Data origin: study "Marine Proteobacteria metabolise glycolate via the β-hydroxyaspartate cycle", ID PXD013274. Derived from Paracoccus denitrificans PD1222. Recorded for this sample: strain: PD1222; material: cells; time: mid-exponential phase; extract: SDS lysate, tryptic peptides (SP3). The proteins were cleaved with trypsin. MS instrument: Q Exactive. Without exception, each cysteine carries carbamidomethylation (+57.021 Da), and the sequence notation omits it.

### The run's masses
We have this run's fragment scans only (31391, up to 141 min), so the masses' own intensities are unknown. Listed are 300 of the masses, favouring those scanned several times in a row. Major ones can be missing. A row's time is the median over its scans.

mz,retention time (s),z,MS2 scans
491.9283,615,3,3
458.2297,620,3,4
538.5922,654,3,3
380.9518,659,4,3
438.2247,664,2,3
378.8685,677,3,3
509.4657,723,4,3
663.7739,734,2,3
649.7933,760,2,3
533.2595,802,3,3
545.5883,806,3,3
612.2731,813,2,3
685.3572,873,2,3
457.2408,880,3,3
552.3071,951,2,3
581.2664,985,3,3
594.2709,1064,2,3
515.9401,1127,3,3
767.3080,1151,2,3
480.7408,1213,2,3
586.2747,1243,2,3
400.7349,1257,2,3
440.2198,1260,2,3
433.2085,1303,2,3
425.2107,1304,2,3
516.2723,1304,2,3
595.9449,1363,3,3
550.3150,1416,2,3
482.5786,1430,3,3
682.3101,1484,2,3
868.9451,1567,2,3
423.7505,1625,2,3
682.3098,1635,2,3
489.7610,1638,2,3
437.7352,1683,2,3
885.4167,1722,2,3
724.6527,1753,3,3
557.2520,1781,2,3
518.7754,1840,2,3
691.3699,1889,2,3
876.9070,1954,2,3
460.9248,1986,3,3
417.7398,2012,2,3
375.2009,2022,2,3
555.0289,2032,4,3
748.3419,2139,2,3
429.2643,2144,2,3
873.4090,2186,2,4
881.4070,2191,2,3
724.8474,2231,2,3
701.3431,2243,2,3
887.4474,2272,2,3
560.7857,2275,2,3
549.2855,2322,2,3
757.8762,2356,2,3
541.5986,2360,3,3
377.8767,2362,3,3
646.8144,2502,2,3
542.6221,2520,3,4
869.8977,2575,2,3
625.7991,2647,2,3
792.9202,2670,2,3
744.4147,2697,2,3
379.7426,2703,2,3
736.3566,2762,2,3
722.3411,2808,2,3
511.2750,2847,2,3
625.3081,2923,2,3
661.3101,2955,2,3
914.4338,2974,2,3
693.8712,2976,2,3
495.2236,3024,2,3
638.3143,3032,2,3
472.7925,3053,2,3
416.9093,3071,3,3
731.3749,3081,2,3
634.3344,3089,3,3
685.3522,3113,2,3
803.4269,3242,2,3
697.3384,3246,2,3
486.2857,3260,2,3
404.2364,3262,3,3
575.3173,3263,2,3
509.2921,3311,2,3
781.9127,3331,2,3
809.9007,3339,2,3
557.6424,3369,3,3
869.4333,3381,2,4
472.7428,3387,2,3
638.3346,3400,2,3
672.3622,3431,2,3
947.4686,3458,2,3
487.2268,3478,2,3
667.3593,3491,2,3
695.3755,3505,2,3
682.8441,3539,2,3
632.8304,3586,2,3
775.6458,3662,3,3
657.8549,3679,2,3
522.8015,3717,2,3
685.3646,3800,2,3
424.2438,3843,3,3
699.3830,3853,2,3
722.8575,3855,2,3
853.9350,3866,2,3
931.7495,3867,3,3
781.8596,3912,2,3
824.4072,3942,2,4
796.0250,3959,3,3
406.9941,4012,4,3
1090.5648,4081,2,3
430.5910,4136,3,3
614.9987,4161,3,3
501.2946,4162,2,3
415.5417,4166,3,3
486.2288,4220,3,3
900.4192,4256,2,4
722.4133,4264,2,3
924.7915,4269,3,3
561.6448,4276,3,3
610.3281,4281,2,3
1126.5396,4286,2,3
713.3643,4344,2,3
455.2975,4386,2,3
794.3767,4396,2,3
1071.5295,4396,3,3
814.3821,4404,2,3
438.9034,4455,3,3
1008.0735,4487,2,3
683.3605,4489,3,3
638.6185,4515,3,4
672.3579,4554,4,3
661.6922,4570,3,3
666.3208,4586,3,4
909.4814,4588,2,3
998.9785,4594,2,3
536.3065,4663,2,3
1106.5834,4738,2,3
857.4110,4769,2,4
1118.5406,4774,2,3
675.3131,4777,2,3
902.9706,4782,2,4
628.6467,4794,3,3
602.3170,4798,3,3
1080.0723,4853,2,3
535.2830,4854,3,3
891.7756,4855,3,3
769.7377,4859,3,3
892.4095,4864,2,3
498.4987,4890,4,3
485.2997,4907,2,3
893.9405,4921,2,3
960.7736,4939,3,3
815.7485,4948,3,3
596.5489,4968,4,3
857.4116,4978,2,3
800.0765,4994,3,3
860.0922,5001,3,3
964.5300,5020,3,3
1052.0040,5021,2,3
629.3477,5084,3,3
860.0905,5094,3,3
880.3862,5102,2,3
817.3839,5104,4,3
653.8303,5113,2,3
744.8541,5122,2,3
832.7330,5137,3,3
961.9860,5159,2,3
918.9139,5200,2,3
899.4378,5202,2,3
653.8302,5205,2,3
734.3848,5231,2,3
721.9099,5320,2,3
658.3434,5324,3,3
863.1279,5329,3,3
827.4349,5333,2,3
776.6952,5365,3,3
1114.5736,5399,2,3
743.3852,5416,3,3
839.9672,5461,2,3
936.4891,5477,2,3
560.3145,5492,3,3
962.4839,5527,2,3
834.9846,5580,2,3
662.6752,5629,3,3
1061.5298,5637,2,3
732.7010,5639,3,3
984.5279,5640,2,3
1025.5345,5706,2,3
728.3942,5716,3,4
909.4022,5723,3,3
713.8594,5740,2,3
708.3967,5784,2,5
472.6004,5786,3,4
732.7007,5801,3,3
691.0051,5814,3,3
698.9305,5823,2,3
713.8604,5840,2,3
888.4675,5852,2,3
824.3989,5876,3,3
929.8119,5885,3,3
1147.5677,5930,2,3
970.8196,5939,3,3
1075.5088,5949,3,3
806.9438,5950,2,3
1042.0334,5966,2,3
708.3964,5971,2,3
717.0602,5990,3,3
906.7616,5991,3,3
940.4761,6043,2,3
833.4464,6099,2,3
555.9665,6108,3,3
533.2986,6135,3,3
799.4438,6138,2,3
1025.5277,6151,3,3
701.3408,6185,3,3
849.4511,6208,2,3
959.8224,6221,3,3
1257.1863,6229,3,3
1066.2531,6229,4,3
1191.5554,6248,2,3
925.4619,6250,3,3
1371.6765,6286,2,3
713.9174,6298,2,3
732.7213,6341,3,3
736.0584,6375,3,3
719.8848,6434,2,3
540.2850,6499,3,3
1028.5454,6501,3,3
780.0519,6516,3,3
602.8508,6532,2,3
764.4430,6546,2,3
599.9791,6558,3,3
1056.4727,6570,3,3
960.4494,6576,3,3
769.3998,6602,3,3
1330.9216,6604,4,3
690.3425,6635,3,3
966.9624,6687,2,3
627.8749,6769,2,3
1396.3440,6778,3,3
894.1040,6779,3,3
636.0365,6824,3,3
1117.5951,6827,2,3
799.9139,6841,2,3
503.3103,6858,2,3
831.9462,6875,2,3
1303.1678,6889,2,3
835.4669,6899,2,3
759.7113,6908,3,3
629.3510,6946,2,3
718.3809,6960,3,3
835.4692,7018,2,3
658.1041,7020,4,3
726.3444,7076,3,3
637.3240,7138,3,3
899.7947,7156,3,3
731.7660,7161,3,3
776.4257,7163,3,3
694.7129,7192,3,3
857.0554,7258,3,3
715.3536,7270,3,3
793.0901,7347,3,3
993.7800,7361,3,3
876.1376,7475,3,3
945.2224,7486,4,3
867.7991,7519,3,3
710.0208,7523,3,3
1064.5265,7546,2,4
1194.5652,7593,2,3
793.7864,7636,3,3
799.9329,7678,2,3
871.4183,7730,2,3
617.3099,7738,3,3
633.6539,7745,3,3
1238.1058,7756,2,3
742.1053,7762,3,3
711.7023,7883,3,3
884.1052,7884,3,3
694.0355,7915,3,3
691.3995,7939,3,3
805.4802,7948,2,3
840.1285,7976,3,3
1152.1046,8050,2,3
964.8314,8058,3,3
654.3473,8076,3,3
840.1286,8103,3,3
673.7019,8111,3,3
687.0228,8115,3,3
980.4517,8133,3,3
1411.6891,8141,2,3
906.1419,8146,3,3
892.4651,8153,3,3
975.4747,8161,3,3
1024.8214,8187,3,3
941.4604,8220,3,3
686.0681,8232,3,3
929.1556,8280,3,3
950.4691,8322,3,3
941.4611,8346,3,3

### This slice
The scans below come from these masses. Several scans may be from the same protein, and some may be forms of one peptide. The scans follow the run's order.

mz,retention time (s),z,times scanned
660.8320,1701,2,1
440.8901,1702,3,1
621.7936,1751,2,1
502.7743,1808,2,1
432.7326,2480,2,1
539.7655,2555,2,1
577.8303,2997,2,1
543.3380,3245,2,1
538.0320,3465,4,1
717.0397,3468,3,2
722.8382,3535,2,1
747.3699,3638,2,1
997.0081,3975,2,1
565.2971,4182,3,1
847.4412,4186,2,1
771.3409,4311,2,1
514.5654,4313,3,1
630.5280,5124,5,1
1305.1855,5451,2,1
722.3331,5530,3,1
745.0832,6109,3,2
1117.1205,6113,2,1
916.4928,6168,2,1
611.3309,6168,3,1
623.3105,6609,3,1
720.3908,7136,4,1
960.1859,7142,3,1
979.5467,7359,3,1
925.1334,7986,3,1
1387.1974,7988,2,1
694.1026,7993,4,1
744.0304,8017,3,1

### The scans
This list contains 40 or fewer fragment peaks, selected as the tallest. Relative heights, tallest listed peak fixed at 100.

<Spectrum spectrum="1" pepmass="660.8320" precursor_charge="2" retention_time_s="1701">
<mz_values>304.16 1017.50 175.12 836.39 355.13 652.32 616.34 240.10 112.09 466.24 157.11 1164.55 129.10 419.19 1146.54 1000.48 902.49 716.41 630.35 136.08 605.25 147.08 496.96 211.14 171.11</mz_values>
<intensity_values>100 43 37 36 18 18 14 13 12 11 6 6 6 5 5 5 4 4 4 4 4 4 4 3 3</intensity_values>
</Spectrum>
Proposed sequence: RIVFAEGEDER - likely, 80% or RLVFAEGEDER - unlikely, 20%
Assigned peaks under the best match: 175.12 is y1 | 304.16 is y2 | 419.19 is y3 | 605.25 is y5 | 1164.55 is y10 | 716.41 is b6 | 902.49 is b8 | 1017.50 is b9 | 1146.54 is b10 | 157.11 is y1-H2O | 1000.48 is b9-NH3 | 652.32 is prec-NH3^2 | 112.09 is immonium R-NH3

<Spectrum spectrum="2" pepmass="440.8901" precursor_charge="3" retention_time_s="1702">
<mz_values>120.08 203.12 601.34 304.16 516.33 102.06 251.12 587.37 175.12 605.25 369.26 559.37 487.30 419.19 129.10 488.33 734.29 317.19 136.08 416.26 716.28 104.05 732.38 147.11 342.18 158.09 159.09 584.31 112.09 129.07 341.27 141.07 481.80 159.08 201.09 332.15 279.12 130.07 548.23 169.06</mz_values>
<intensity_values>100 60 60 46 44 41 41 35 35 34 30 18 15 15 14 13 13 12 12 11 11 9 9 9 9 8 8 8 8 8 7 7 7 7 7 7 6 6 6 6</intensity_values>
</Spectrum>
Proposed sequence: RIVFAEGEDER - likely, 80% or RLVFAEGEDER - unlikely, 20%
Assigned peaks under the best match: 175.12 is y1 | 304.16 is y2 | 419.19 is y3 | 548.23 is y4 | 605.25 is y5 | 369.26 is b3 | 516.33 is b4 | 587.37 is b5 | 158.09 is y1-NH3 | 716.28 is y6-H2O | 341.27 is a3 | 488.33 is a4 | 559.37 is a5 | 201.09 is int(AE) | 102.06 is immonium E | 112.09 is immonium R-NH3 | 120.08 is immonium F
Probable co-eluting peptide: FMNAVAAR [z=2] - 279.12 is b2 | 317.19 is y3 | 416.26 is y4 | 487.30 is y5 | 601.34 is y6 | 732.38 is y7

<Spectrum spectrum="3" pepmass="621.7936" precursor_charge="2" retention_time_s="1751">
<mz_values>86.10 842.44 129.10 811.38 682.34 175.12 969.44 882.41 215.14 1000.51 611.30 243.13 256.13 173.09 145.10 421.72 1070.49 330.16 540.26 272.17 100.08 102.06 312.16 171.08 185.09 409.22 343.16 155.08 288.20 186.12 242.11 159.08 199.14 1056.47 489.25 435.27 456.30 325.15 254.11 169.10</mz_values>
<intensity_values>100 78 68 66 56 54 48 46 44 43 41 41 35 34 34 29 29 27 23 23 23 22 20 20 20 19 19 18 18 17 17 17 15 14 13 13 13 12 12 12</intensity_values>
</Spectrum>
Proposed sequence: ATTSAEAAMAYR - confident, 99%
Assigned peaks: 175.12 is y1 | 409.22 is y3 | 540.26 is y4 | 611.30 is y5 | 682.34 is y6 | 811.38 is y7 | 882.41 is y8 | 969.44 is y9 | 1070.49 is y10 | 173.09 is b2 | 155.08 is b2-H2O | 256.13 is b3-H2O | 343.16 is b4-H2O | 145.10 is a2 | 159.08 is int(SA) | 102.06 is immonium E

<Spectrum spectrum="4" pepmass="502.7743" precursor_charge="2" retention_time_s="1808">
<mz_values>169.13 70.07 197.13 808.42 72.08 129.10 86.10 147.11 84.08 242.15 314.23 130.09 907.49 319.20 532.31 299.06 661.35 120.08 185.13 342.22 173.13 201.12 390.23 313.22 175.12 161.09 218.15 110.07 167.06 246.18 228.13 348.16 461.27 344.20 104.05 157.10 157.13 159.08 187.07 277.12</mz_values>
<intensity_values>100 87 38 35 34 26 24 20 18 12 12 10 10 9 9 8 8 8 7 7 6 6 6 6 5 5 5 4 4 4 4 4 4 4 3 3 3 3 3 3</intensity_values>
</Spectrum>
Proposed sequence: PVFEAAATAK - confident, 99%
Assigned peaks: 147.11 is y1 | 218.15 is y2 | 319.20 is y3 | 390.23 is y4 | 461.27 is y5 | 532.31 is y6 | 661.35 is y7 | 808.42 is y8 | 907.49 is y9 | 197.13 is b2 | 344.20 is b3 | 129.10 is y1-H2O | 130.09 is y1-NH3 | 201.12 is y2-NH3 | 169.13 is a2 | 277.12 is int(FE) | 348.16 is int(FEA) | 70.07 is immonium P | 72.08 is immonium V | 84.08 is immonium K-NH3 | 120.08 is immonium F

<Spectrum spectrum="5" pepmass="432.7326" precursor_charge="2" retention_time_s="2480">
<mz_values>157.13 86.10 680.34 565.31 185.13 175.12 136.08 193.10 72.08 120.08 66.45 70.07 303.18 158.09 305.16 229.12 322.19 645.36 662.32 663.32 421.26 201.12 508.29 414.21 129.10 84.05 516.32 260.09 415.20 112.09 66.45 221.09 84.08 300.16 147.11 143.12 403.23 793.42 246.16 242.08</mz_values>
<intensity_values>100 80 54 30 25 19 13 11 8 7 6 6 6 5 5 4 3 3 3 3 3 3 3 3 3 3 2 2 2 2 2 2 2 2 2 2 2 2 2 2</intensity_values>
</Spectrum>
Proposed sequence: ALDGSVFR - confident, 99%
Assigned peaks: 175.12 is y1 | 322.19 is y2 | 421.26 is y3 | 508.29 is y4 | 565.31 is y5 | 680.34 is y6 | 793.42 is y7 | 185.13 is b2 | 300.16 is b3 | 158.09 is y1-NH3 | 305.16 is y2-NH3 | 662.32 is y6-H2O | 663.32 is y6-NH3 | 157.13 is a2 | 201.12 is int(LD-CO) | 229.12 is int(LD) | 242.08 is int(DGS-H2O) | 260.09 is int(DGS) | 72.08 is immonium V | 86.10 is immonium L/I | 112.09 is immonium R-NH3 | 120.08 is immonium F

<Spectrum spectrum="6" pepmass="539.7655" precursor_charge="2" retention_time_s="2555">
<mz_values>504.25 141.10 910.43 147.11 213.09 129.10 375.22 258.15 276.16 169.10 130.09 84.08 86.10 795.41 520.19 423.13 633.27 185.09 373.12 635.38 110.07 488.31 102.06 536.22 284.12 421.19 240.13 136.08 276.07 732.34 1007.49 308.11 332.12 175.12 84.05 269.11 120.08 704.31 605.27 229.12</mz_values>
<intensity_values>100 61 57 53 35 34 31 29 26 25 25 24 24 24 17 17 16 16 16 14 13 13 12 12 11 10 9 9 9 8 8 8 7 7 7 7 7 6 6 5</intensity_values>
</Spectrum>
Proposed sequence: APDCFIVEK - confident, 99%
Assigned peaks: 147.11 is y1 | 276.16 is y2 | 375.22 is y3 | 488.31 is y4 | 635.38 is y5 | 795.41 is y6 | 910.43 is y7 | 1007.49 is y8 | 504.25 is y8^2 | 169.10 is b2 | 284.12 is b3 | 704.31 is b6 | 129.10 is y1-H2O | 130.09 is y1-NH3 | 258.15 is y2-H2O | 141.10 is a2 | 185.09 is int(PD-CO) | 213.09 is int(PD) | 229.12 is int(VE) | 276.07 is int(DC) | 308.11 is int(CF) | 373.12 is int(PDC) | 421.19 is int(CFI) | 423.13 is int(DCF) | 520.19 is int(PDCF) | 536.22 is int(DCFI) | 633.27 is int(PDCFI) | 732.34 is int(PDCFIV) | 84.05 is immonium E-H2O | 84.08 is immonium K-NH3 | 86.10 is immonium L/I | 102.06 is immonium E | 120.08 is immonium F

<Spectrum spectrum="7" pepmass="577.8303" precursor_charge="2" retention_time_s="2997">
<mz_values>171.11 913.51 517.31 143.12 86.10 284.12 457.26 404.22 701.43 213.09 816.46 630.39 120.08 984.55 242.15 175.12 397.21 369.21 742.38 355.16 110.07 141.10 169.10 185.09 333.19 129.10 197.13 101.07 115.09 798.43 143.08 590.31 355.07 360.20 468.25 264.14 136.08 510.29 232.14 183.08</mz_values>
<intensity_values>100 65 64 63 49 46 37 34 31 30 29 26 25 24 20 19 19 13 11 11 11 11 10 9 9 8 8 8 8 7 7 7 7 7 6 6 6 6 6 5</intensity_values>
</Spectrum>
Proposed sequence: AVAPDAIIATGR - confident, 99%
Assigned peaks: 175.12 is y1 | 232.14 is y2 | 333.19 is y3 | 404.22 is y4 | 517.31 is y5 | 630.39 is y6 | 701.43 is y7 | 816.46 is y8 | 913.51 is y9 | 457.26 is y9^2 | 984.55 is y10 | 171.11 is b2 | 242.15 is b3 | 143.12 is a2 | 141.10 is int(AP-CO) | 169.10 is int(AP) | 185.09 is int(PD-CO) | 213.09 is int(PD) | 284.12 is int(APD) | 355.16 is int(APDA) | 397.21 is int(PDAI) | 510.29 is int(PDAII) | 86.10 is immonium L/I

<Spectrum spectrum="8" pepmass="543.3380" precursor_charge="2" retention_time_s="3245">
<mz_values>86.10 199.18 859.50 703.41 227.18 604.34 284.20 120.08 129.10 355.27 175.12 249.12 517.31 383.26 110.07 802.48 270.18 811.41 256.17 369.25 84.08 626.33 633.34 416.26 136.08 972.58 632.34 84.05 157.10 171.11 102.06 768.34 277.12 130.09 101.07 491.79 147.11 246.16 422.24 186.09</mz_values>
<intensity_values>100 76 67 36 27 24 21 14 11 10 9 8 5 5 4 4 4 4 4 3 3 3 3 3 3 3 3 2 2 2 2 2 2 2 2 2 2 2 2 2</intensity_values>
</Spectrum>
Proposed sequence: LIGVVSTAVAR - confident, 99%
Assigned peaks: 175.12 is y1 | 246.16 is y2 | 416.26 is y4 | 517.31 is y5 | 604.34 is y6 | 703.41 is y7 | 802.48 is y8 | 859.50 is y9 | 972.58 is y10 | 227.18 is b2 | 284.20 is b3 | 383.26 is b4 | 199.18 is a2 | 355.27 is a4 | 129.10 is int(GV-CO) | 157.10 is int(GV) | 171.11 is int(IG) | 256.17 is int(GVV) | 270.18 is int(IGV) | 369.25 is int(IGVV) | 86.10 is immonium L/I

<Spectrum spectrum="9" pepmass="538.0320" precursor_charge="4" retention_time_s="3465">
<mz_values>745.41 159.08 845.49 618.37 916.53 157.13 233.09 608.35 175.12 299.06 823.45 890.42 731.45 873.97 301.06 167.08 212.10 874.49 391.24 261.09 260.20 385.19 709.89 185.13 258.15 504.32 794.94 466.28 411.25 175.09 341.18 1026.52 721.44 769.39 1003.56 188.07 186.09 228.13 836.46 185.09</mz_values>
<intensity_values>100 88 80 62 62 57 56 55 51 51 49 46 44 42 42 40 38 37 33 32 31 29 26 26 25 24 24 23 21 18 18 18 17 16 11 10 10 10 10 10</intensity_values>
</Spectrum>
Proposed sequence: AAMETGVATRPLDDIAAYKR - confident, 99%
Assigned peaks: 175.12 is y1 | 466.28 is y3 | 608.35 is y5 | 721.44 is y6 | 836.46 is y7 | 709.89 is y12^2 | 745.41 is y13^2 | 794.94 is y14^2 | 823.45 is y15^2 | 873.97 is y16^2 | 228.13 is int(GVA) | 258.15 is int(TGV)
Probable co-eluting peptide: ASANLNIMIK [z=2] - 159.08 is b2 | 260.20 is y2 | 391.24 is y3 | 504.32 is y4 | 618.37 is y5 | 731.45 is y6 | 845.49 is y7 | 916.53 is y8 | 1003.56 is y9

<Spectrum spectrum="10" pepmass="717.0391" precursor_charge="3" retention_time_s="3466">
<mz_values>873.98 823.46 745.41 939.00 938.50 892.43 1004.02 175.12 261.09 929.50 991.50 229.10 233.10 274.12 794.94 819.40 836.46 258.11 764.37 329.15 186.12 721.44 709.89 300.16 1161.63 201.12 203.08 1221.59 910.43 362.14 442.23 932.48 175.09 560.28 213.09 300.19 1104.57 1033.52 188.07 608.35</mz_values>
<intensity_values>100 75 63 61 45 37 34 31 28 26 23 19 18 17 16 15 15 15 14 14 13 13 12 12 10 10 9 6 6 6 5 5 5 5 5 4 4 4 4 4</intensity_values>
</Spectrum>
The same neutral mass as scan 9, in a different charge state and at about the same time. Shared peaks include scan 9's y5, y6, y7, y12^2, y13^2, y14^2, y15^2 and y16^2.
Proposed sequence: AAMETGVATRPLDDIAAYKR - confident, 99%
Assigned peaks: 175.12 is y1 | 608.35 is y5 | 721.44 is y6 | 836.46 is y7 | 1161.63 is y10 | 709.89 is y12^2 | 745.41 is y13^2 | 794.94 is y14^2 | 823.46 is y15^2 | 873.98 is y16^2 | 938.50 is y17^2 | 1004.02 is y18^2 | 274.12 is b3 | 929.50 is y17-H2O^2 | 175.09 is int(AM-CO) | 203.08 is int(AM) | 233.10 is int(ME-CO) | 261.09 is int(ME) | 300.16 is int(DIA) | 362.14 is int(MET) | 939.00 is y17^2 iso1
Probable co-eluting peptide: AADALVGAGFGAAGER [z=2] - 258.11 is b3 | 329.15 is b4 | 442.23 is b5 | 560.28 is y6 | 764.37 is y8 | 892.43 is y10 | 991.50 is y11

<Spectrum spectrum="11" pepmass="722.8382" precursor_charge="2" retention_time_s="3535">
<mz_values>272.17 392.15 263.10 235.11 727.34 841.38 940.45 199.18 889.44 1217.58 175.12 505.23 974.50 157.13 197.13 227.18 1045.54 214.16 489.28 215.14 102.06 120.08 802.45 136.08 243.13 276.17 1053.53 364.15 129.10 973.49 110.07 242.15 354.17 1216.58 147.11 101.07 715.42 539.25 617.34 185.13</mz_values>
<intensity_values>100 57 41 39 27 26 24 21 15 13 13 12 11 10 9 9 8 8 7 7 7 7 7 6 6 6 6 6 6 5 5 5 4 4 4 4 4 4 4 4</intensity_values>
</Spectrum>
Proposed sequence: DFEIVNPENDPR - confident, 99%
Assigned peaks: 175.12 is y1 | 272.17 is y2 | 727.34 is y6 | 841.38 is y7 | 940.45 is y8 | 1053.53 is y9 | 263.10 is b2 | 392.15 is b3 | 505.23 is b4 | 235.11 is a2 | 364.15 is a3 | 215.14 is int(EI-CO) | 243.13 is int(EI) | 102.06 is immonium E | 120.08 is immonium F

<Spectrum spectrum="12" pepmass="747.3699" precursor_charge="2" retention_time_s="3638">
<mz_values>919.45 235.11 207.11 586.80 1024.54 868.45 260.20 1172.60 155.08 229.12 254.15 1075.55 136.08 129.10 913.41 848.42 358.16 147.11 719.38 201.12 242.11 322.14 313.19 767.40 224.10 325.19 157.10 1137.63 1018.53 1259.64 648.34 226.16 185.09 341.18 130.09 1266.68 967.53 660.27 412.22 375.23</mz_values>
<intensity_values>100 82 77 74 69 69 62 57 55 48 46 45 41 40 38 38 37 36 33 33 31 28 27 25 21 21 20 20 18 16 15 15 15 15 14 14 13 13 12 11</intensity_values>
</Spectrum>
Proposed sequence: AYSPGVAEACLDIK - confident, 99%
Assigned peaks: 147.11 is y1 | 260.20 is y2 | 375.23 is y3 | 648.34 is y5 | 719.38 is y6 | 848.42 is y7 | 919.45 is y8 | 1018.53 is y9 | 1075.55 is y10 | 1172.60 is y11 | 586.80 is y11^2 | 1259.64 is y12 | 235.11 is b2 | 322.14 is b3 | 129.10 is y1-H2O | 130.09 is y1-NH3 | 207.11 is a2 | 155.08 is int(PG) | 157.10 is int(GV) | 185.09 is int(SP) | 224.10 is int(SPG-H2O) | 242.11 is int(SPG) | 254.15 is int(PGV) | 325.19 is int(PGVA) | 341.18 is int(SPGV) | 136.08 is immonium Y
Probable co-eluting peptide: VEELGVTSATIGYR [z=2] - 229.12 is b2 | 358.16 is b3 | 767.40 is y7 | 868.45 is y8 | 967.53 is y9 | 1024.54 is y10 | 1137.63 is y11 | 1266.68 is y12

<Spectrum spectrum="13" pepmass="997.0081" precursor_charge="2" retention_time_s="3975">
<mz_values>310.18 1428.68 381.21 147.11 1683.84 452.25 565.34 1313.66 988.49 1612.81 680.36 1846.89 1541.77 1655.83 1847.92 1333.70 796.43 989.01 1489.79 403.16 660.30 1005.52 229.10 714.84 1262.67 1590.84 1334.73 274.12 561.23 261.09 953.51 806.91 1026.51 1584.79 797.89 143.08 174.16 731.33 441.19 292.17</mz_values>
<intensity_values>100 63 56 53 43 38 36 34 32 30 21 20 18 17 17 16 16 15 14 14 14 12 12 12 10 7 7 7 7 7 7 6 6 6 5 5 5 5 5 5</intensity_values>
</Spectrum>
Against scan 10, this peptide measures about 156.09 Da lighter. The peaks in common include that scan's b3. Moved by the same mass: that scan's y5 to 452.25 (y4 here), y6 to 565.34 (y5 here), y7 to 680.36 (y6 here), y10 to 1005.52 (y9 here).
Proposed sequence: AAMETGVATRPLDDIAAYK - confident, 99%
Assigned peaks: 147.11 is y1 | 310.18 is y2 | 381.21 is y3 | 452.25 is y4 | 565.34 is y5 | 680.36 is y6 | 1005.52 is y9 | 1262.67 is y11 | 1333.70 is y12 | 1489.79 is y14 | 1590.84 is y15 | 143.08 is b2 | 274.12 is b3 | 403.16 is b4 | 561.23 is b6 | 660.30 is b7 | 731.33 is b8 | 988.49 is b10 | 1313.66 is b13 | 1428.68 is b14 | 714.84 is b14^2 | 1541.77 is b15 | 1612.81 is b16 | 806.91 is b16^2 | 1683.84 is b17 | 1846.89 is b18 | 292.17 is y2-H2O | 797.89 is b16-H2O^2 | 1655.83 is a17 | 261.09 is int(ME)

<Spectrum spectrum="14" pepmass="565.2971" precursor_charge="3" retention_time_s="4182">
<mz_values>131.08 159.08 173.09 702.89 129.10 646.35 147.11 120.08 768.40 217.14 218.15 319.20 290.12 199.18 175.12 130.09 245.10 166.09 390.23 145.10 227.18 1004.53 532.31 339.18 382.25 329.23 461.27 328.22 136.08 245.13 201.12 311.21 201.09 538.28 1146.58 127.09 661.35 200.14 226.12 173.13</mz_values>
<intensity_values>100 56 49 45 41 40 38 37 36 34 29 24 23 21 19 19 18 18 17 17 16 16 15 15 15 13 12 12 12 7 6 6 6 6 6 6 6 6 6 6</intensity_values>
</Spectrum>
Relative to scan 4, this peptide measures about 689.34 Da heavier. Recurring here: that scan's y1, y2, y3, y4, y5, y6 and y7.
Proposed sequence: SAMIMRPVFEAAATAK - confident, 99%
Assigned peaks: 147.11 is y1 | 218.15 is y2 | 319.20 is y3 | 390.23 is y4 | 461.27 is y5 | 532.31 is y6 | 661.35 is y7 | 646.35 is y12^2 | 702.89 is y13^2 | 768.40 is y14^2 | 159.08 is b2 | 290.12 is b3 | 129.10 is y1-H2O | 130.09 is y1-NH3 | 200.14 is y2-H2O | 201.12 is y2-NH3 | 131.08 is a2 | 145.10 is int(AT-CO) | 173.09 is int(AT) | 201.09 is int(EA) | 217.14 is int(MI-CO) | 245.13 is int(MI) | 120.08 is immonium F

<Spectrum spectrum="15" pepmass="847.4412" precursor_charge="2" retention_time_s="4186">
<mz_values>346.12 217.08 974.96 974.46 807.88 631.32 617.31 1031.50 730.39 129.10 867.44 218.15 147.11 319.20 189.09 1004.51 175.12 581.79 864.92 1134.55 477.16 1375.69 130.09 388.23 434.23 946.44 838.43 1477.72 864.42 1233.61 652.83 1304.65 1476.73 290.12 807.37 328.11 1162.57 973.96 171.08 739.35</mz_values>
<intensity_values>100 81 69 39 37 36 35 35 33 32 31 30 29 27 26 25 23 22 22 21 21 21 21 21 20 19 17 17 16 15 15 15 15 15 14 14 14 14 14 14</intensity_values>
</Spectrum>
Same neutral mass as scan 14, in a different charge state and at about the same time. The peaks in common include scan 14's b3, y1, y2 and y3.
Proposed sequence: SAMIMRPVFEAAATAK - probable, 90%
Assigned peaks: 147.11 is y1 | 218.15 is y2 | 319.20 is y3 | 290.12 is b3 | 1162.57 is b10 | 581.79 is b10^2 | 1233.61 is b11 | 617.31 is b11^2 | 1304.65 is b12 | 652.83 is b12^2 | 1375.69 is b13 | 1476.73 is b14 | 129.10 is y1-H2O | 130.09 is y1-NH3 | 838.43 is prec-H2O^2

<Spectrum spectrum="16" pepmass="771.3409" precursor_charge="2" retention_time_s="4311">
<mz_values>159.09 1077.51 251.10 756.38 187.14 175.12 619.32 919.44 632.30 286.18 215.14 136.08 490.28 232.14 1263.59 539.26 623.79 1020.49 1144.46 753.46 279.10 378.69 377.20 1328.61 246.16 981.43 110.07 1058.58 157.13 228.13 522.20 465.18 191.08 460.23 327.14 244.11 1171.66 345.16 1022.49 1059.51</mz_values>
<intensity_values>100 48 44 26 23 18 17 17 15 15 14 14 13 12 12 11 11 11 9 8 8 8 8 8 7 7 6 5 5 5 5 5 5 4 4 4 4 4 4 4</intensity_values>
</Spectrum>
Proposed sequence: DYWGTYHELMAR - probable, 90%
Assigned peaks: 175.12 is y1 | 246.16 is y2 | 377.20 is y3 | 490.28 is y4 | 619.32 is y5 | 756.38 is y6 | 378.69 is y6^2 | 919.44 is y7 | 460.23 is y7^2 | 1020.49 is y8 | 1077.51 is y9 | 539.26 is y9^2 | 1263.59 is y10 | 632.30 is y10^2 | 279.10 is b2 | 465.18 is b3 | 522.20 is b4 | 1059.51 is y9-H2O | 623.79 is y10-NH3^2 | 251.10 is a2 | 244.11 is int(WG) | 327.14 is int(WGT-H2O) | 345.16 is int(WGT) | 110.07 is immonium H | 136.08 is immonium Y | 159.09 is immonium W

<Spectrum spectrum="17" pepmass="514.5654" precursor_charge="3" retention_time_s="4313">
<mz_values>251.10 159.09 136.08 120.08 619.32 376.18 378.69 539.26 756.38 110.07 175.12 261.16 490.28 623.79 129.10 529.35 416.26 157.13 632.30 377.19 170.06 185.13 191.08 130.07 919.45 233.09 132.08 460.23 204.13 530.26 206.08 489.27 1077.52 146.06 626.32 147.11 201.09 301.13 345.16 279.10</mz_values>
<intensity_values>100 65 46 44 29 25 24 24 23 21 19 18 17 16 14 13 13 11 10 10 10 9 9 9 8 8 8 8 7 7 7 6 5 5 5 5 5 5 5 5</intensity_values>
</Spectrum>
Same neutral mass as scan 16, at another charge and at about the same time. The peaks in common include scan 16's y5, y6, y6^2, y7, y7^2, y9, y9^2 and y10^2.
Proposed sequence: DYWGTYHELMAR - confident, 99%
Assigned peaks: 175.12 is y1 | 377.19 is y3 | 490.28 is y4 | 619.32 is y5 | 756.38 is y6 | 378.69 is y6^2 | 919.45 is y7 | 460.23 is y7^2 | 1077.52 is y9 | 539.26 is y9^2 | 632.30 is y10^2 | 279.10 is b2 | 530.26 is y9-H2O^2 | 623.79 is y10-NH3^2 | 251.10 is a2 | 301.13 is int(YH) | 345.16 is int(WGT) | 110.07 is immonium H | 136.08 is immonium Y | 159.09 is immonium W

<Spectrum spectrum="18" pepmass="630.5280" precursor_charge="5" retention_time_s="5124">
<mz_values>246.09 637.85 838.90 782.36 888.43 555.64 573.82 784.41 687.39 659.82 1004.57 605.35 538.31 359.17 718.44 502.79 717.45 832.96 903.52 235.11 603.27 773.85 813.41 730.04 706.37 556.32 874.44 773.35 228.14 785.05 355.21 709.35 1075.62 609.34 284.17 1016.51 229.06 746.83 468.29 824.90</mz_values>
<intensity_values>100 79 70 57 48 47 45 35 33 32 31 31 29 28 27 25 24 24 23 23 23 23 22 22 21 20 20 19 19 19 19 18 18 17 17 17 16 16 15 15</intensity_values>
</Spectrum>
Proposed sequence: MNIPVFHDDQHGTAIVVGAAATNALHIAHK - confident, 99%
Assigned peaks: 284.17 is y2 | 355.21 is y3 | 468.29 is y4 | 605.35 is y5 | 718.44 is y6 | 903.52 is y8 | 1004.57 is y9 | 502.79 is y9^2 | 538.31 is y10^2 | 573.82 is y11^2 | 609.34 is y12^2 | 637.85 is y13^2 | 687.39 is y14^2 | 246.09 is b2 | 359.17 is b3 | 746.83 is b13^2 | 782.36 is b14^2 | 838.90 is b15^2 | 888.43 is b16^2 | 229.06 is b2-NH3 | 773.35 is b14-H2O^2 | 773.85 is b14-NH3^2 | 228.14 is int(NI)

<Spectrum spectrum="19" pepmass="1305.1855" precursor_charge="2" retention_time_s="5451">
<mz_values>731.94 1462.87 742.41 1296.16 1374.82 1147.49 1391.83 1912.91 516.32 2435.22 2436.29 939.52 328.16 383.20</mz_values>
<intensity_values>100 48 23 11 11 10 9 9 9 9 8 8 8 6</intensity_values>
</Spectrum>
Proposed sequence: AANAMLEETTDAPILIGRPEVIER - probable, 90%
Assigned peaks: 516.32 is y4 | 742.41 is y6 | 1391.83 is y12 | 1462.87 is y13 | 731.94 is y13^2 | 328.16 is b4 | 1147.49 is b11 | 2435.22 is b23 | 1374.82 is y12-NH3 | 1296.16 is prec-H2O^2 | 383.20 is int(RPE)

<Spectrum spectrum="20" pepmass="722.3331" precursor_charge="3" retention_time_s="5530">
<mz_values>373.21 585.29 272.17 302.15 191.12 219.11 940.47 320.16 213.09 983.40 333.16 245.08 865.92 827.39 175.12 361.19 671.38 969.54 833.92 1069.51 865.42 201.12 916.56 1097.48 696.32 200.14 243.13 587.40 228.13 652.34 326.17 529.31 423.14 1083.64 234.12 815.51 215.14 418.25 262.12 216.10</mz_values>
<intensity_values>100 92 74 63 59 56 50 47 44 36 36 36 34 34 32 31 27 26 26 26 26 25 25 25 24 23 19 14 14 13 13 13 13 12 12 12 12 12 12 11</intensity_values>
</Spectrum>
Proposed sequence: FANIDCFDIELNQPDPEK - probable, 90%
Assigned peaks: 373.21 is y3 | 585.29 is y5 | 827.39 is y7 | 940.47 is y8 | 1069.51 is y9 | 219.11 is b2 | 333.16 is b3 | 983.40 is b8 | 696.32 is y6-NH3 | 191.12 is a2 | 200.14 is int(NI-CO) | 213.09 is int(PD) | 215.14 is int(IE-CO) | 228.13 is int(NI) | 243.13 is int(IE) | 423.14 is int(DCF)

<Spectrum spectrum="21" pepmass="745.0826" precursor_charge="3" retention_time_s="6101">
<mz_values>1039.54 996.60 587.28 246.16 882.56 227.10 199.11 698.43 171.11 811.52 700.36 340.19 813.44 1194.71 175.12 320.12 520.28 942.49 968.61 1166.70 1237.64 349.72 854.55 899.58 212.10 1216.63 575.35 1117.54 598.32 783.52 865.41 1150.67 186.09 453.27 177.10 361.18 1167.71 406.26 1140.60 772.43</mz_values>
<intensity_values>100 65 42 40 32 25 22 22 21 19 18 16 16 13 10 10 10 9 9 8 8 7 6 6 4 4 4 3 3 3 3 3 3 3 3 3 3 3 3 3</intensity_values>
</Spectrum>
Proposed sequence: RPIIFALANPTPEILPEDAR - confident, 99%
Assigned peaks: 175.12 is y1 | 246.16 is y2 | 361.18 is y3 | 587.28 is y5 | 700.36 is y6 | 942.49 is y8 | 1039.54 is y9 | 520.28 is y9^2 | 1140.60 is y10 | 1237.64 is y11 | 698.43 is b6 | 349.72 is b6^2 | 811.52 is b7 | 406.26 is b7^2 | 882.56 is b8 | 996.60 is b9 | 1194.71 is b11 | 783.52 is a7 | 968.61 is a9 | 171.11 is int(PT-CO) | 186.09 is int(AN) | 199.11 is int(PT) | 212.10 is int(NP) | 227.10 is int(PE) | 340.19 is int(PEI) | 453.27 is int(PEIL)

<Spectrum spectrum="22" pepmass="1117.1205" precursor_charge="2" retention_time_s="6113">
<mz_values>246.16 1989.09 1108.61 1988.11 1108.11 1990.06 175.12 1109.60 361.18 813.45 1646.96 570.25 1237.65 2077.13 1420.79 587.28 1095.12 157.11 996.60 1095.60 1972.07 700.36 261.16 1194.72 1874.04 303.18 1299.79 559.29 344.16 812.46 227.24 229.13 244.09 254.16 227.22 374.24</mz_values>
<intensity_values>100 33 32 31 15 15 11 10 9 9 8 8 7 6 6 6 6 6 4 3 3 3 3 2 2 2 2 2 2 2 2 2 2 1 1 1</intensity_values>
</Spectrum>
Same neutral mass as scan 21, in a different charge state and at about the same time. The peaks in common include scan 21's b9, b11, y1, y2, y3, y5, y6 and y11.
Proposed sequence: RPIIFALANPTPEILPEDAR - confident, 99%
Assigned peaks: 175.12 is y1 | 246.16 is y2 | 361.18 is y3 | 587.28 is y5 | 700.36 is y6 | 813.45 is y7 | 1237.65 is y11 | 2077.13 is y19 | 254.16 is b2 | 996.60 is b9 | 1194.72 is b11 | 1420.79 is b13 | 1646.96 is b15 | 1988.11 is b18 | 157.11 is y1-H2O | 229.13 is y2-NH3 | 344.16 is y3-NH3 | 570.25 is y5-NH3 | 1108.11 is prec-H2O^2 | 1108.61 is prec-NH3^2 | 261.16 is int(IF)

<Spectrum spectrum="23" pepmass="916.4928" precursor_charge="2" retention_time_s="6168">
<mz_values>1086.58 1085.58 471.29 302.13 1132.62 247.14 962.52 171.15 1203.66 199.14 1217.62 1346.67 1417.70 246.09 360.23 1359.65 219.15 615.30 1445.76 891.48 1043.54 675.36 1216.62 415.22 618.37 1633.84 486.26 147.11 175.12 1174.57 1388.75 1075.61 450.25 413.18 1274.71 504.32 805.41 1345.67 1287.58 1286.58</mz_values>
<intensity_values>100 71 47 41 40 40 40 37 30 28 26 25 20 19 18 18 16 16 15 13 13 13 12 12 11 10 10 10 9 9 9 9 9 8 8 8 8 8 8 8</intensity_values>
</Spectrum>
Proposed sequence: VVSTGGGAAGIACLNMLLK - confident, 99%
Assigned peaks: 147.11 is y1 | 504.32 is y4 | 618.37 is y5 | 891.48 is y7 | 962.52 is y8 | 1075.61 is y9 | 1132.62 is y10 | 1203.66 is y11 | 1274.71 is y12 | 1388.75 is y14 | 1445.76 is y15 | 1633.84 is y17 | 199.14 is b2 | 171.15 is a2
Probable co-eluting peptide: SDVLAEMPAIEGAGMALR [z=2] - 175.12 is y1 | 302.13 is b3 | 415.22 is b4 | 486.26 is b5 | 615.30 is b6 | 675.36 is y7 | 1085.58 is y11 | 1216.62 is y12 | 1345.67 is y13

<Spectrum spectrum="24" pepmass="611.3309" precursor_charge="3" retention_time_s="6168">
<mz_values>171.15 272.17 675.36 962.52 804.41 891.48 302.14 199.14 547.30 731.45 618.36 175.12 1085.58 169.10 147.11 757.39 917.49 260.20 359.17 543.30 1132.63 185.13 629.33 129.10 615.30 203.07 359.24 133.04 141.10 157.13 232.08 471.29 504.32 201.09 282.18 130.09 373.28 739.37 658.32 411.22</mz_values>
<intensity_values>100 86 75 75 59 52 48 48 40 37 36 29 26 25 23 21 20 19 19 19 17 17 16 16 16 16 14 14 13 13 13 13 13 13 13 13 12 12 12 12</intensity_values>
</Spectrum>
Same neutral mass as scan 23, at another charge and at about the same time. The peaks in common include that scan's b2, y1, y4, y5, y7, y8 and y10.
Proposed sequence: VVSTGGGAAGIACLNMLLK - confident, 99%
Assigned peaks: 147.11 is y1 | 260.20 is y2 | 373.28 is y3 | 504.32 is y4 | 618.36 is y5 | 731.45 is y6 | 891.48 is y7 | 962.52 is y8 | 1132.63 is y10 | 199.14 is b2 | 629.33 is b8 | 757.39 is b10 | 129.10 is y1-H2O | 130.09 is y1-NH3 | 739.37 is b10-H2O | 171.15 is a2 | 157.13 is int(IA-CO) | 185.13 is int(IA) | 232.08 is int(AC) | 359.17 is int(LNM) | 133.04 is immonium C(cam)
Probable co-eluting peptide: SDVLAEMPAIEGAGMALR [z=3] - 175.12 is y1 | 203.07 is b2 | 302.14 is b3 | 359.24 is y3 | 547.30 is y5 | 615.30 is b6 | 675.36 is y7 | 804.41 is y8 | 917.49 is y9 | 1085.58 is y11

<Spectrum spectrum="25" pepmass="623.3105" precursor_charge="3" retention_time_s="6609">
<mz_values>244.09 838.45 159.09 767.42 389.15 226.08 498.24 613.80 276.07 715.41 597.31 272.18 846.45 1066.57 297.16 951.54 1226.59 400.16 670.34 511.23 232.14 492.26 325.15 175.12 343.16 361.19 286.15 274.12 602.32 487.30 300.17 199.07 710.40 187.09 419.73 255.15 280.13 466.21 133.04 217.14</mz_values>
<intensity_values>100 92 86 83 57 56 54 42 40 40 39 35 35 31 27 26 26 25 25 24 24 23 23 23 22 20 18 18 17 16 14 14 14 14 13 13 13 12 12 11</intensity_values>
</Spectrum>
Proposed sequence: ENVWLCDIAGLVHEGR - confident, 99%
Assigned peaks: 175.12 is y1 | 232.14 is y2 | 498.24 is y4 | 597.31 is y5 | 710.40 is y6 | 767.42 is y7 | 838.45 is y8 | 419.73 is y8^2 | 951.54 is y9 | 1066.57 is y10 | 1226.59 is y11 | 613.80 is y11^2 | 670.34 is y12^2 | 244.09 is b2 | 343.16 is b3 | 226.08 is b2-H2O | 325.15 is b3-H2O | 511.23 is b4-H2O | 272.18 is int(WL-CO) | 274.12 is int(LC) | 276.07 is int(CD) | 286.15 is int(VW) | 300.17 is int(WL) | 389.15 is int(LCD) | 133.04 is immonium C(cam) | 159.09 is immonium W

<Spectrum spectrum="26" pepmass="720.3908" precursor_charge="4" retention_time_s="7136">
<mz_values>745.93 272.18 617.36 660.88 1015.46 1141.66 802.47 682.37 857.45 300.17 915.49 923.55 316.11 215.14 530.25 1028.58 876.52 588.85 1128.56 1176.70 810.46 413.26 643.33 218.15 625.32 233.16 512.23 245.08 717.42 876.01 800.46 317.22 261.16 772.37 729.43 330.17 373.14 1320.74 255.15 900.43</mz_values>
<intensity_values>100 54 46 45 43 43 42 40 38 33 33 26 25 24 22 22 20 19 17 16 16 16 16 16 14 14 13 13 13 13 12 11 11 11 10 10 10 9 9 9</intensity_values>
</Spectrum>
Proposed sequence: TLDEAIEGADLFLGLSGPGVLKPHMVAK - confident, 99%
Assigned peaks: 218.15 is y2 | 317.22 is y3 | 682.37 is y6 | 810.46 is y7 | 923.55 is y8 | 1176.70 is y11 | 588.85 is y11^2 | 617.36 is y12^2 | 1320.74 is y13 | 660.88 is y13^2 | 717.42 is y14^2 | 745.93 is y15^2 | 802.47 is y16^2 | 876.01 is y17^2 | 215.14 is b2 | 330.17 is b3 | 530.25 is b5 | 643.33 is b6 | 772.37 is b7 | 900.43 is b9 | 1015.46 is b10 | 512.23 is b5-H2O | 625.32 is b6-H2O | 233.16 is int(LF-CO) | 245.08 is int(DE) | 261.16 is int(LF) | 316.11 is int(DEA) | 373.14 is int(EGAD) | 876.52 is y17^2 iso1
Probable co-eluting peptide: WILIDAEGVVLGR [z=2] - 300.17 is b2 | 413.26 is b3 | 729.43 is y7 | 800.46 is y8 | 915.49 is y9 | 1028.58 is y10 | 1141.66 is y11

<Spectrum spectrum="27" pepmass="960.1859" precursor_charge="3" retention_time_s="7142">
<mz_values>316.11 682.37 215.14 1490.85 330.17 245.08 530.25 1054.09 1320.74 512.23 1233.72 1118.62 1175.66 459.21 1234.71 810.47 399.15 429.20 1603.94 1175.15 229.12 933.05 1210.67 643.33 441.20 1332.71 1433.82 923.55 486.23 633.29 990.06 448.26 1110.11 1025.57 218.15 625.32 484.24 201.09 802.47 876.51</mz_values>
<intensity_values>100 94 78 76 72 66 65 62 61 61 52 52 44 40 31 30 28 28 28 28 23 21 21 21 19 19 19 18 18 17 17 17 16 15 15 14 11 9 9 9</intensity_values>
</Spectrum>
The same neutral mass as scan 26, in a different charge state and at about the same time. Recurring here: that scan's b5, b6, y2, y6, y7, y8, y13 and y16^2.
Proposed sequence: TLDEAIEGADLFLGLSGPGVLKPHMVAK - confident, 99%
Assigned peaks: 218.15 is y2 | 448.26 is y4 | 682.37 is y6 | 810.47 is y7 | 923.55 is y8 | 1233.72 is y12 | 1320.74 is y13 | 1433.82 is y14 | 1490.85 is y15 | 1603.94 is y16 | 802.47 is y16^2 | 990.06 is y19^2 | 1025.57 is y20^2 | 1054.09 is y21^2 | 1118.62 is y22^2 | 1175.15 is y23^2 | 1210.67 is y24^2 | 1332.71 is y26^2 | 215.14 is b2 | 330.17 is b3 | 459.21 is b4 | 530.25 is b5 | 643.33 is b6 | 1110.11 is y22-NH3^2 | 441.20 is b4-H2O | 512.23 is b5-H2O | 625.32 is b6-H2O | 201.09 is int(EA) | 229.12 is int(LD) | 245.08 is int(DE) | 316.11 is int(DEA) | 429.20 is int(LDEA)

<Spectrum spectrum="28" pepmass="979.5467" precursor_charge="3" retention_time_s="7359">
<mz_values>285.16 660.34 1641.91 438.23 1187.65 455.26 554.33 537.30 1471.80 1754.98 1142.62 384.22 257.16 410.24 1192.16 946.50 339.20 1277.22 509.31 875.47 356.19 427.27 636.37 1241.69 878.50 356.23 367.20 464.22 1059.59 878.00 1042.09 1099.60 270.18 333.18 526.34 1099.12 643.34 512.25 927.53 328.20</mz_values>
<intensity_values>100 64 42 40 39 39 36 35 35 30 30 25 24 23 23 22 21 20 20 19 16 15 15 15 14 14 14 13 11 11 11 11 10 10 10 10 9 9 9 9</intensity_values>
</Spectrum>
Proposed sequence: GNLVAVVSNGTAVLGLGNIGALASKPVMEGK - confident, 98%
Assigned peaks: 333.18 is y3 | 464.22 is y4 | 660.34 is y6 | 875.47 is y8 | 438.23 is y8^2 | 946.50 is y9 | 1059.59 is y10 | 1187.65 is y12 | 1471.80 is y15 | 1641.91 is y17 | 1754.98 is y18 | 878.00 is y18^2 | 927.53 is y19^2 | 1042.09 is y22^2 | 1142.62 is y24^2 | 1192.16 is y25^2 | 1241.69 is y26^2 | 1277.22 is y27^2 | 285.16 is b3 | 384.22 is b4 | 455.26 is b5 | 554.33 is b6 | 367.20 is b4-NH3 | 537.30 is b6-NH3 | 636.37 is b7-NH3 | 257.16 is a3 | 356.23 is a4 | 427.27 is a5 | 526.34 is a6 | 270.18 is int(VAV) | 356.19 is int(NIGA) | 878.50 is y18^2 iso1

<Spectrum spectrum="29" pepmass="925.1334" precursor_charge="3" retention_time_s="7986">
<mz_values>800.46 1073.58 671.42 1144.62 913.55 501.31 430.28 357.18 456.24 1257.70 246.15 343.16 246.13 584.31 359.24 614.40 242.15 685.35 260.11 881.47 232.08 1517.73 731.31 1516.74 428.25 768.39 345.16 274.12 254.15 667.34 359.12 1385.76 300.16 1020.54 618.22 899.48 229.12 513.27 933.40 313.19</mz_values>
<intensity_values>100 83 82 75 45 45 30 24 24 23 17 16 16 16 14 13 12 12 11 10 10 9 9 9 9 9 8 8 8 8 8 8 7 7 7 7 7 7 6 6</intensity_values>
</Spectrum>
Proposed sequence: GALDVGATTINDEMQLACIEGIAALAR - confident, 99%
Assigned peaks: 359.24 is y3 | 430.28 is y4 | 501.31 is y5 | 614.40 is y6 | 671.42 is y7 | 800.46 is y8 | 913.55 is y9 | 1073.58 is y10 | 1144.62 is y11 | 1257.70 is y12 | 1385.76 is y13 | 242.15 is b3 | 357.18 is b4 | 456.24 is b5 | 513.27 is b6 | 584.31 is b7 | 685.35 is b8 | 899.48 is b10 | 667.34 is b8-H2O | 768.39 is b9-H2O | 881.47 is b10-H2O | 428.25 is a5 | 229.12 is int(LD) | 232.08 is int(AC) | 246.13 is int(CI-CO) | 260.11 is int(MQ) | 274.12 is int(CI) | 300.16 is int(ALD) | 313.19 is int(QLA) | 343.16 is int(IND) | 345.16 is int(LAC) | 359.12 is int(NDE)

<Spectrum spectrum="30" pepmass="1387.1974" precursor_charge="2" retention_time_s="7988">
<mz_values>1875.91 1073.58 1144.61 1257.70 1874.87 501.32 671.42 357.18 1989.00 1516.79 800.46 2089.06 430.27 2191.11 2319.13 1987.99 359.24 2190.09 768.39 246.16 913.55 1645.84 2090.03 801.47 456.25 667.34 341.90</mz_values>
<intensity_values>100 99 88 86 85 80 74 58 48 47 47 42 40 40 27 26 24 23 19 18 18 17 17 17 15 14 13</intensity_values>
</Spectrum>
The same neutral mass as scan 29, at another charge and at about the same time. Recurring here: scan 29's y4, y5, y7, y8, y9, y10, y11 and y12.
Proposed sequence: GALDVGATTINDEMQLACIEGIAALAR - confident, 99%
Assigned peaks: 246.16 is y2 | 359.24 is y3 | 430.27 is y4 | 501.32 is y5 | 671.42 is y7 | 800.46 is y8 | 913.55 is y9 | 1073.58 is y10 | 1144.61 is y11 | 1257.70 is y12 | 1516.79 is y14 | 1645.84 is y15 | 1987.99 is y18 | 2089.06 is y19 | 2190.09 is y20 | 357.18 is b4 | 456.25 is b5 | 667.34 is b8-H2O | 768.39 is b9-H2O | 1989.00 is y18 iso1 | 2191.11 is y20 iso1

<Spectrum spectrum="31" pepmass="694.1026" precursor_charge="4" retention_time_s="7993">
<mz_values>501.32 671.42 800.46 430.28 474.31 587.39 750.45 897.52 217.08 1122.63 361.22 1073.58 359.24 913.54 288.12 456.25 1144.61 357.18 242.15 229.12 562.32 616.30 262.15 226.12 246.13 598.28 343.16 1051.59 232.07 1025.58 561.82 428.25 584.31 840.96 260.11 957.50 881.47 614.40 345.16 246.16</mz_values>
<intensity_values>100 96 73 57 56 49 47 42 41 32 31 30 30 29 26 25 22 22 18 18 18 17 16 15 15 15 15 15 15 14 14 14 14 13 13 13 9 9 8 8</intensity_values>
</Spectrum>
The same neutral mass as scan 30, at another charge and at about the same time. The peaks in common include that scan's y3, y4, y5, y7, y8, y9, y10 and y11.
Proposed sequence: GALDVGATTINDEMQLACIEGIAALAR - confident, 99%
Assigned peaks: 246.16 is y2 | 359.24 is y3 | 430.28 is y4 | 501.32 is y5 | 614.40 is y6 | 671.42 is y7 | 800.46 is y8 | 913.54 is y9 | 1073.58 is y10 | 1144.61 is y11 | 242.15 is b3 | 357.18 is b4 | 456.25 is b5 | 584.31 is b7 | 881.47 is b10-H2O | 428.25 is a5 | 229.12 is int(LD) | 232.07 is int(AC) | 260.11 is int(MQ) | 343.16 is int(IND) | 345.16 is int(LAC)
Probable co-eluting peptide: TTDGQLILDPGAFYILVSR [z=3] - 262.15 is y2 | 361.22 is y3 | 474.31 is y4 | 587.39 is y5 | 616.30 is b6 | 750.45 is y6 | 897.52 is y7 | 957.50 is b9 | 1025.58 is y9 | 1122.63 is y10

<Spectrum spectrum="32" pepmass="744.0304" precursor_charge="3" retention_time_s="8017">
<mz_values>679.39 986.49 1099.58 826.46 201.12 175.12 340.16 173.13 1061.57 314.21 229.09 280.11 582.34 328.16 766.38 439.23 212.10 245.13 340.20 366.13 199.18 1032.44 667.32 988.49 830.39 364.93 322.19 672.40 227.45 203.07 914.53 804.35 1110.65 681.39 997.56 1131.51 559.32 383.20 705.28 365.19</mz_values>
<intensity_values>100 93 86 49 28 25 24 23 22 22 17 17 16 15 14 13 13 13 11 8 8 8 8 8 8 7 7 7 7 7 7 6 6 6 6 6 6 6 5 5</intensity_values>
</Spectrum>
Proposed sequence: SDYPNQVNNVLCFPFIFR - confident, 99%
Assigned peaks: 175.12 is y1 | 322.19 is y2 | 582.34 is y4 | 679.39 is y5 | 340.20 is y5^2 | 826.46 is y6 | 986.49 is y7 | 1099.58 is y8 | 203.07 is b2 | 366.13 is b3 | 705.28 is b6 | 804.35 is b7 | 1032.44 is b9 | 1131.51 is b10 | 212.10 is int(PN) | 229.09 is int(NN) | 245.13 is int(FP) | 328.16 is int(VNN) | 340.16 is int(PNQ) | 439.23 is int(PNQV) | 667.32 is int(PNQVNN)
Probable co-eluting peptide: TVLIM[Oxidation]ELINNIAK [z=2] - 201.12 is b2 | 314.21 is b3 | 559.32 is y5 | 672.40 is y6 | 914.53 is y8 | 1061.57 is y9

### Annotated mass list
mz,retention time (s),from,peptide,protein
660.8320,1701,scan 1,RIVFAEGEDER (I or L uncertain),"Malate dehydrogenase (Oxaloacetate-decarboxylating) (NADP(+))., Phosphate acetyltransferase (A1B472)"
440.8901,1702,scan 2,RIVFAEGEDER (I or L uncertain),"Malate dehydrogenase (Oxaloacetate-decarboxylating) (NADP(+))., Phosphate acetyltransferase (A1B472)"
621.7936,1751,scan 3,ATTSAEAAMAYR,"Malate dehydrogenase (Oxaloacetate-decarboxylating) (NADP(+))., Phosphate acetyltransferase (A1B472)"
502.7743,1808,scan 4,PVFEAAATAK,"Malate dehydrogenase (Oxaloacetate-decarboxylating) (NADP(+))., Phosphate acetyltransferase (A1B472)"
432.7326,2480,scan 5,ALDGSVFR,"Malate dehydrogenase (Oxaloacetate-decarboxylating) (NADP(+))., Phosphate acetyltransferase (A1B472)"
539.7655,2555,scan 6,APDCFIVEK,"Malate dehydrogenase (Oxaloacetate-decarboxylating) (NADP(+))., Phosphate acetyltransferase (A1B472)"
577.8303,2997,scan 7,AVAPDAIIATGR,"Malate dehydrogenase (Oxaloacetate-decarboxylating) (NADP(+))., Phosphate acetyltransferase (A1B472)"
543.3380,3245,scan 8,LIGVVSTAVAR,"Malate dehydrogenase (Oxaloacetate-decarboxylating) (NADP(+))., Phosphate acetyltransferase (A1B472)"
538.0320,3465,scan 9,AAMETGVATRPLDDIAAYKR,"Malate dehydrogenase (Oxaloacetate-decarboxylating) (NADP(+))., Phosphate acetyltransferase (A1B472)"
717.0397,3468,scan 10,AAMETGVATRPLDDIAAYKR,"Malate dehydrogenase (Oxaloacetate-decarboxylating) (NADP(+))., Phosphate acetyltransferase (A1B472)"
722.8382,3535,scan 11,DFEIVNPENDPR,"Malate dehydrogenase (Oxaloacetate-decarboxylating) (NADP(+))., Phosphate acetyltransferase (A1B472)"
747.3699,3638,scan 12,AYSPGVAEACLDIK,"Malate dehydrogenase (Oxaloacetate-decarboxylating) (NADP(+))., Phosphate acetyltransferase (A1B472)"
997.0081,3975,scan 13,AAMETGVATRPLDDIAAYK,"Malate dehydrogenase (Oxaloacetate-decarboxylating) (NADP(+))., Phosphate acetyltransferase (A1B472)"
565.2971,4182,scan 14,SAMIMRPVFEAAATAK,"Malate dehydrogenase (Oxaloacetate-decarboxylating) (NADP(+))., Phosphate acetyltransferase (A1B472)"
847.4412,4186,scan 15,SAMIMRPVFEAAATAK,"Malate dehydrogenase (Oxaloacetate-decarboxylating) (NADP(+))., Phosphate acetyltransferase (A1B472)"
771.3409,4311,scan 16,DYWGTYHELMAR,"Malate dehydrogenase (Oxaloacetate-decarboxylating) (NADP(+))., Phosphate acetyltransferase (A1B472)"
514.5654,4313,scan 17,DYWGTYHELMAR,"Malate dehydrogenase (Oxaloacetate-decarboxylating) (NADP(+))., Phosphate acetyltransferase (A1B472)"
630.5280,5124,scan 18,MNIPVFHDDQHGTAIVVGAAATNALHIAHK,"Malate dehydrogenase (Oxaloacetate-decarboxylating) (NADP(+))., Phosphate acetyltransferase (A1B472)"
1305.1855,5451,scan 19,AANAMLEETTDAPILIGRPEVIER,"Malate dehydrogenase (Oxaloacetate-decarboxylating) (NADP(+))., Phosphate acetyltransferase (A1B472)"
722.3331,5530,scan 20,FANIDCFDIELNQPDPEK,"Malate dehydrogenase (Oxaloacetate-decarboxylating) (NADP(+))., Phosphate acetyltransferase (A1B472)"
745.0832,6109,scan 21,RPIIFALANPTPEILPEDAR,"Malate dehydrogenase (Oxaloacetate-decarboxylating) (NADP(+))., Phosphate acetyltransferase (A1B472)"
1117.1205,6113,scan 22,RPIIFALANPTPEILPEDAR,"Malate dehydrogenase (Oxaloacetate-decarboxylating) (NADP(+))., Phosphate acetyltransferase (A1B472)"
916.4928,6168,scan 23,VVSTGGGAAGIACLNMLLK,"Malate dehydrogenase (Oxaloacetate-decarboxylating) (NADP(+))., Phosphate acetyltransferase (A1B472)"
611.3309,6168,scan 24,VVSTGGGAAGIACLNMLLK,"Malate dehydrogenase (Oxaloacetate-decarboxylating) (NADP(+))., Phosphate acetyltransferase (A1B472)"
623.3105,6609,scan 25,ENVWLCDIAGLVHEGR,"Malate dehydrogenase (Oxaloacetate-decarboxylating) (NADP(+))., Phosphate acetyltransferase (A1B472)"
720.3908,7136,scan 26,TLDEAIEGADLFLGLSGPGVLKPHMVAK,"Malate dehydrogenase (Oxaloacetate-decarboxylating) (NADP(+))., Phosphate acetyltransferase (A1B472)"
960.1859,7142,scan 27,TLDEAIEGADLFLGLSGPGVLKPHMVAK,"Malate dehydrogenase (Oxaloacetate-decarboxylating) (NADP(+))., Phosphate acetyltransferase (A1B472)"
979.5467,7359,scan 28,GNLVAVVSNGTAVLGLGNIGALASKPVMEGK,"Malate dehydrogenase (Oxaloacetate-decarboxylating) (NADP(+))., Phosphate acetyltransferase (A1B472)"
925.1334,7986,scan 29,GALDVGATTINDEMQLACIEGIAALAR,"Malate dehydrogenase (Oxaloacetate-decarboxylating) (NADP(+))., Phosphate acetyltransferase (A1B472)"
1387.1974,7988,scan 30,GALDVGATTINDEMQLACIEGIAALAR,"Malate dehydrogenase (Oxaloacetate-decarboxylating) (NADP(+))., Phosphate acetyltransferase (A1B472)"
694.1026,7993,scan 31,GALDVGATTINDEMQLACIEGIAALAR,"Malate dehydrogenase (Oxaloacetate-decarboxylating) (NADP(+))., Phosphate acetyltransferase (A1B472)"
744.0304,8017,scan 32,SDYPNQVNNVLCFPFIFR,"Malate dehydrogenase (Oxaloacetate-decarboxylating) (NADP(+))., Phosphate acetyltransferase (A1B472)"

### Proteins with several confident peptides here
- Scans 1, 2, 3, 4, 5, 6, 7, 8, 9, 10, 11, 12, 13, 14, 15, 16, 17, 18, 19, 20, 21, 22, 23, 24, 25, 26, 27, 28, 29, 30, 31 and 32: 23 peptides of Malate dehydrogenase (Oxaloacetate-decarboxylating) (NADP(+))., Phosphate acetyltransferase (Pden_2224, A1B472). These scans cover residues 42-55, 68-98, 105-122, 144-152, 158-187, 194-212, 218-233, 252-279, 283-371, 391-445, 447-457, 461-484, 498-509 and 512-523 of its 759 residues.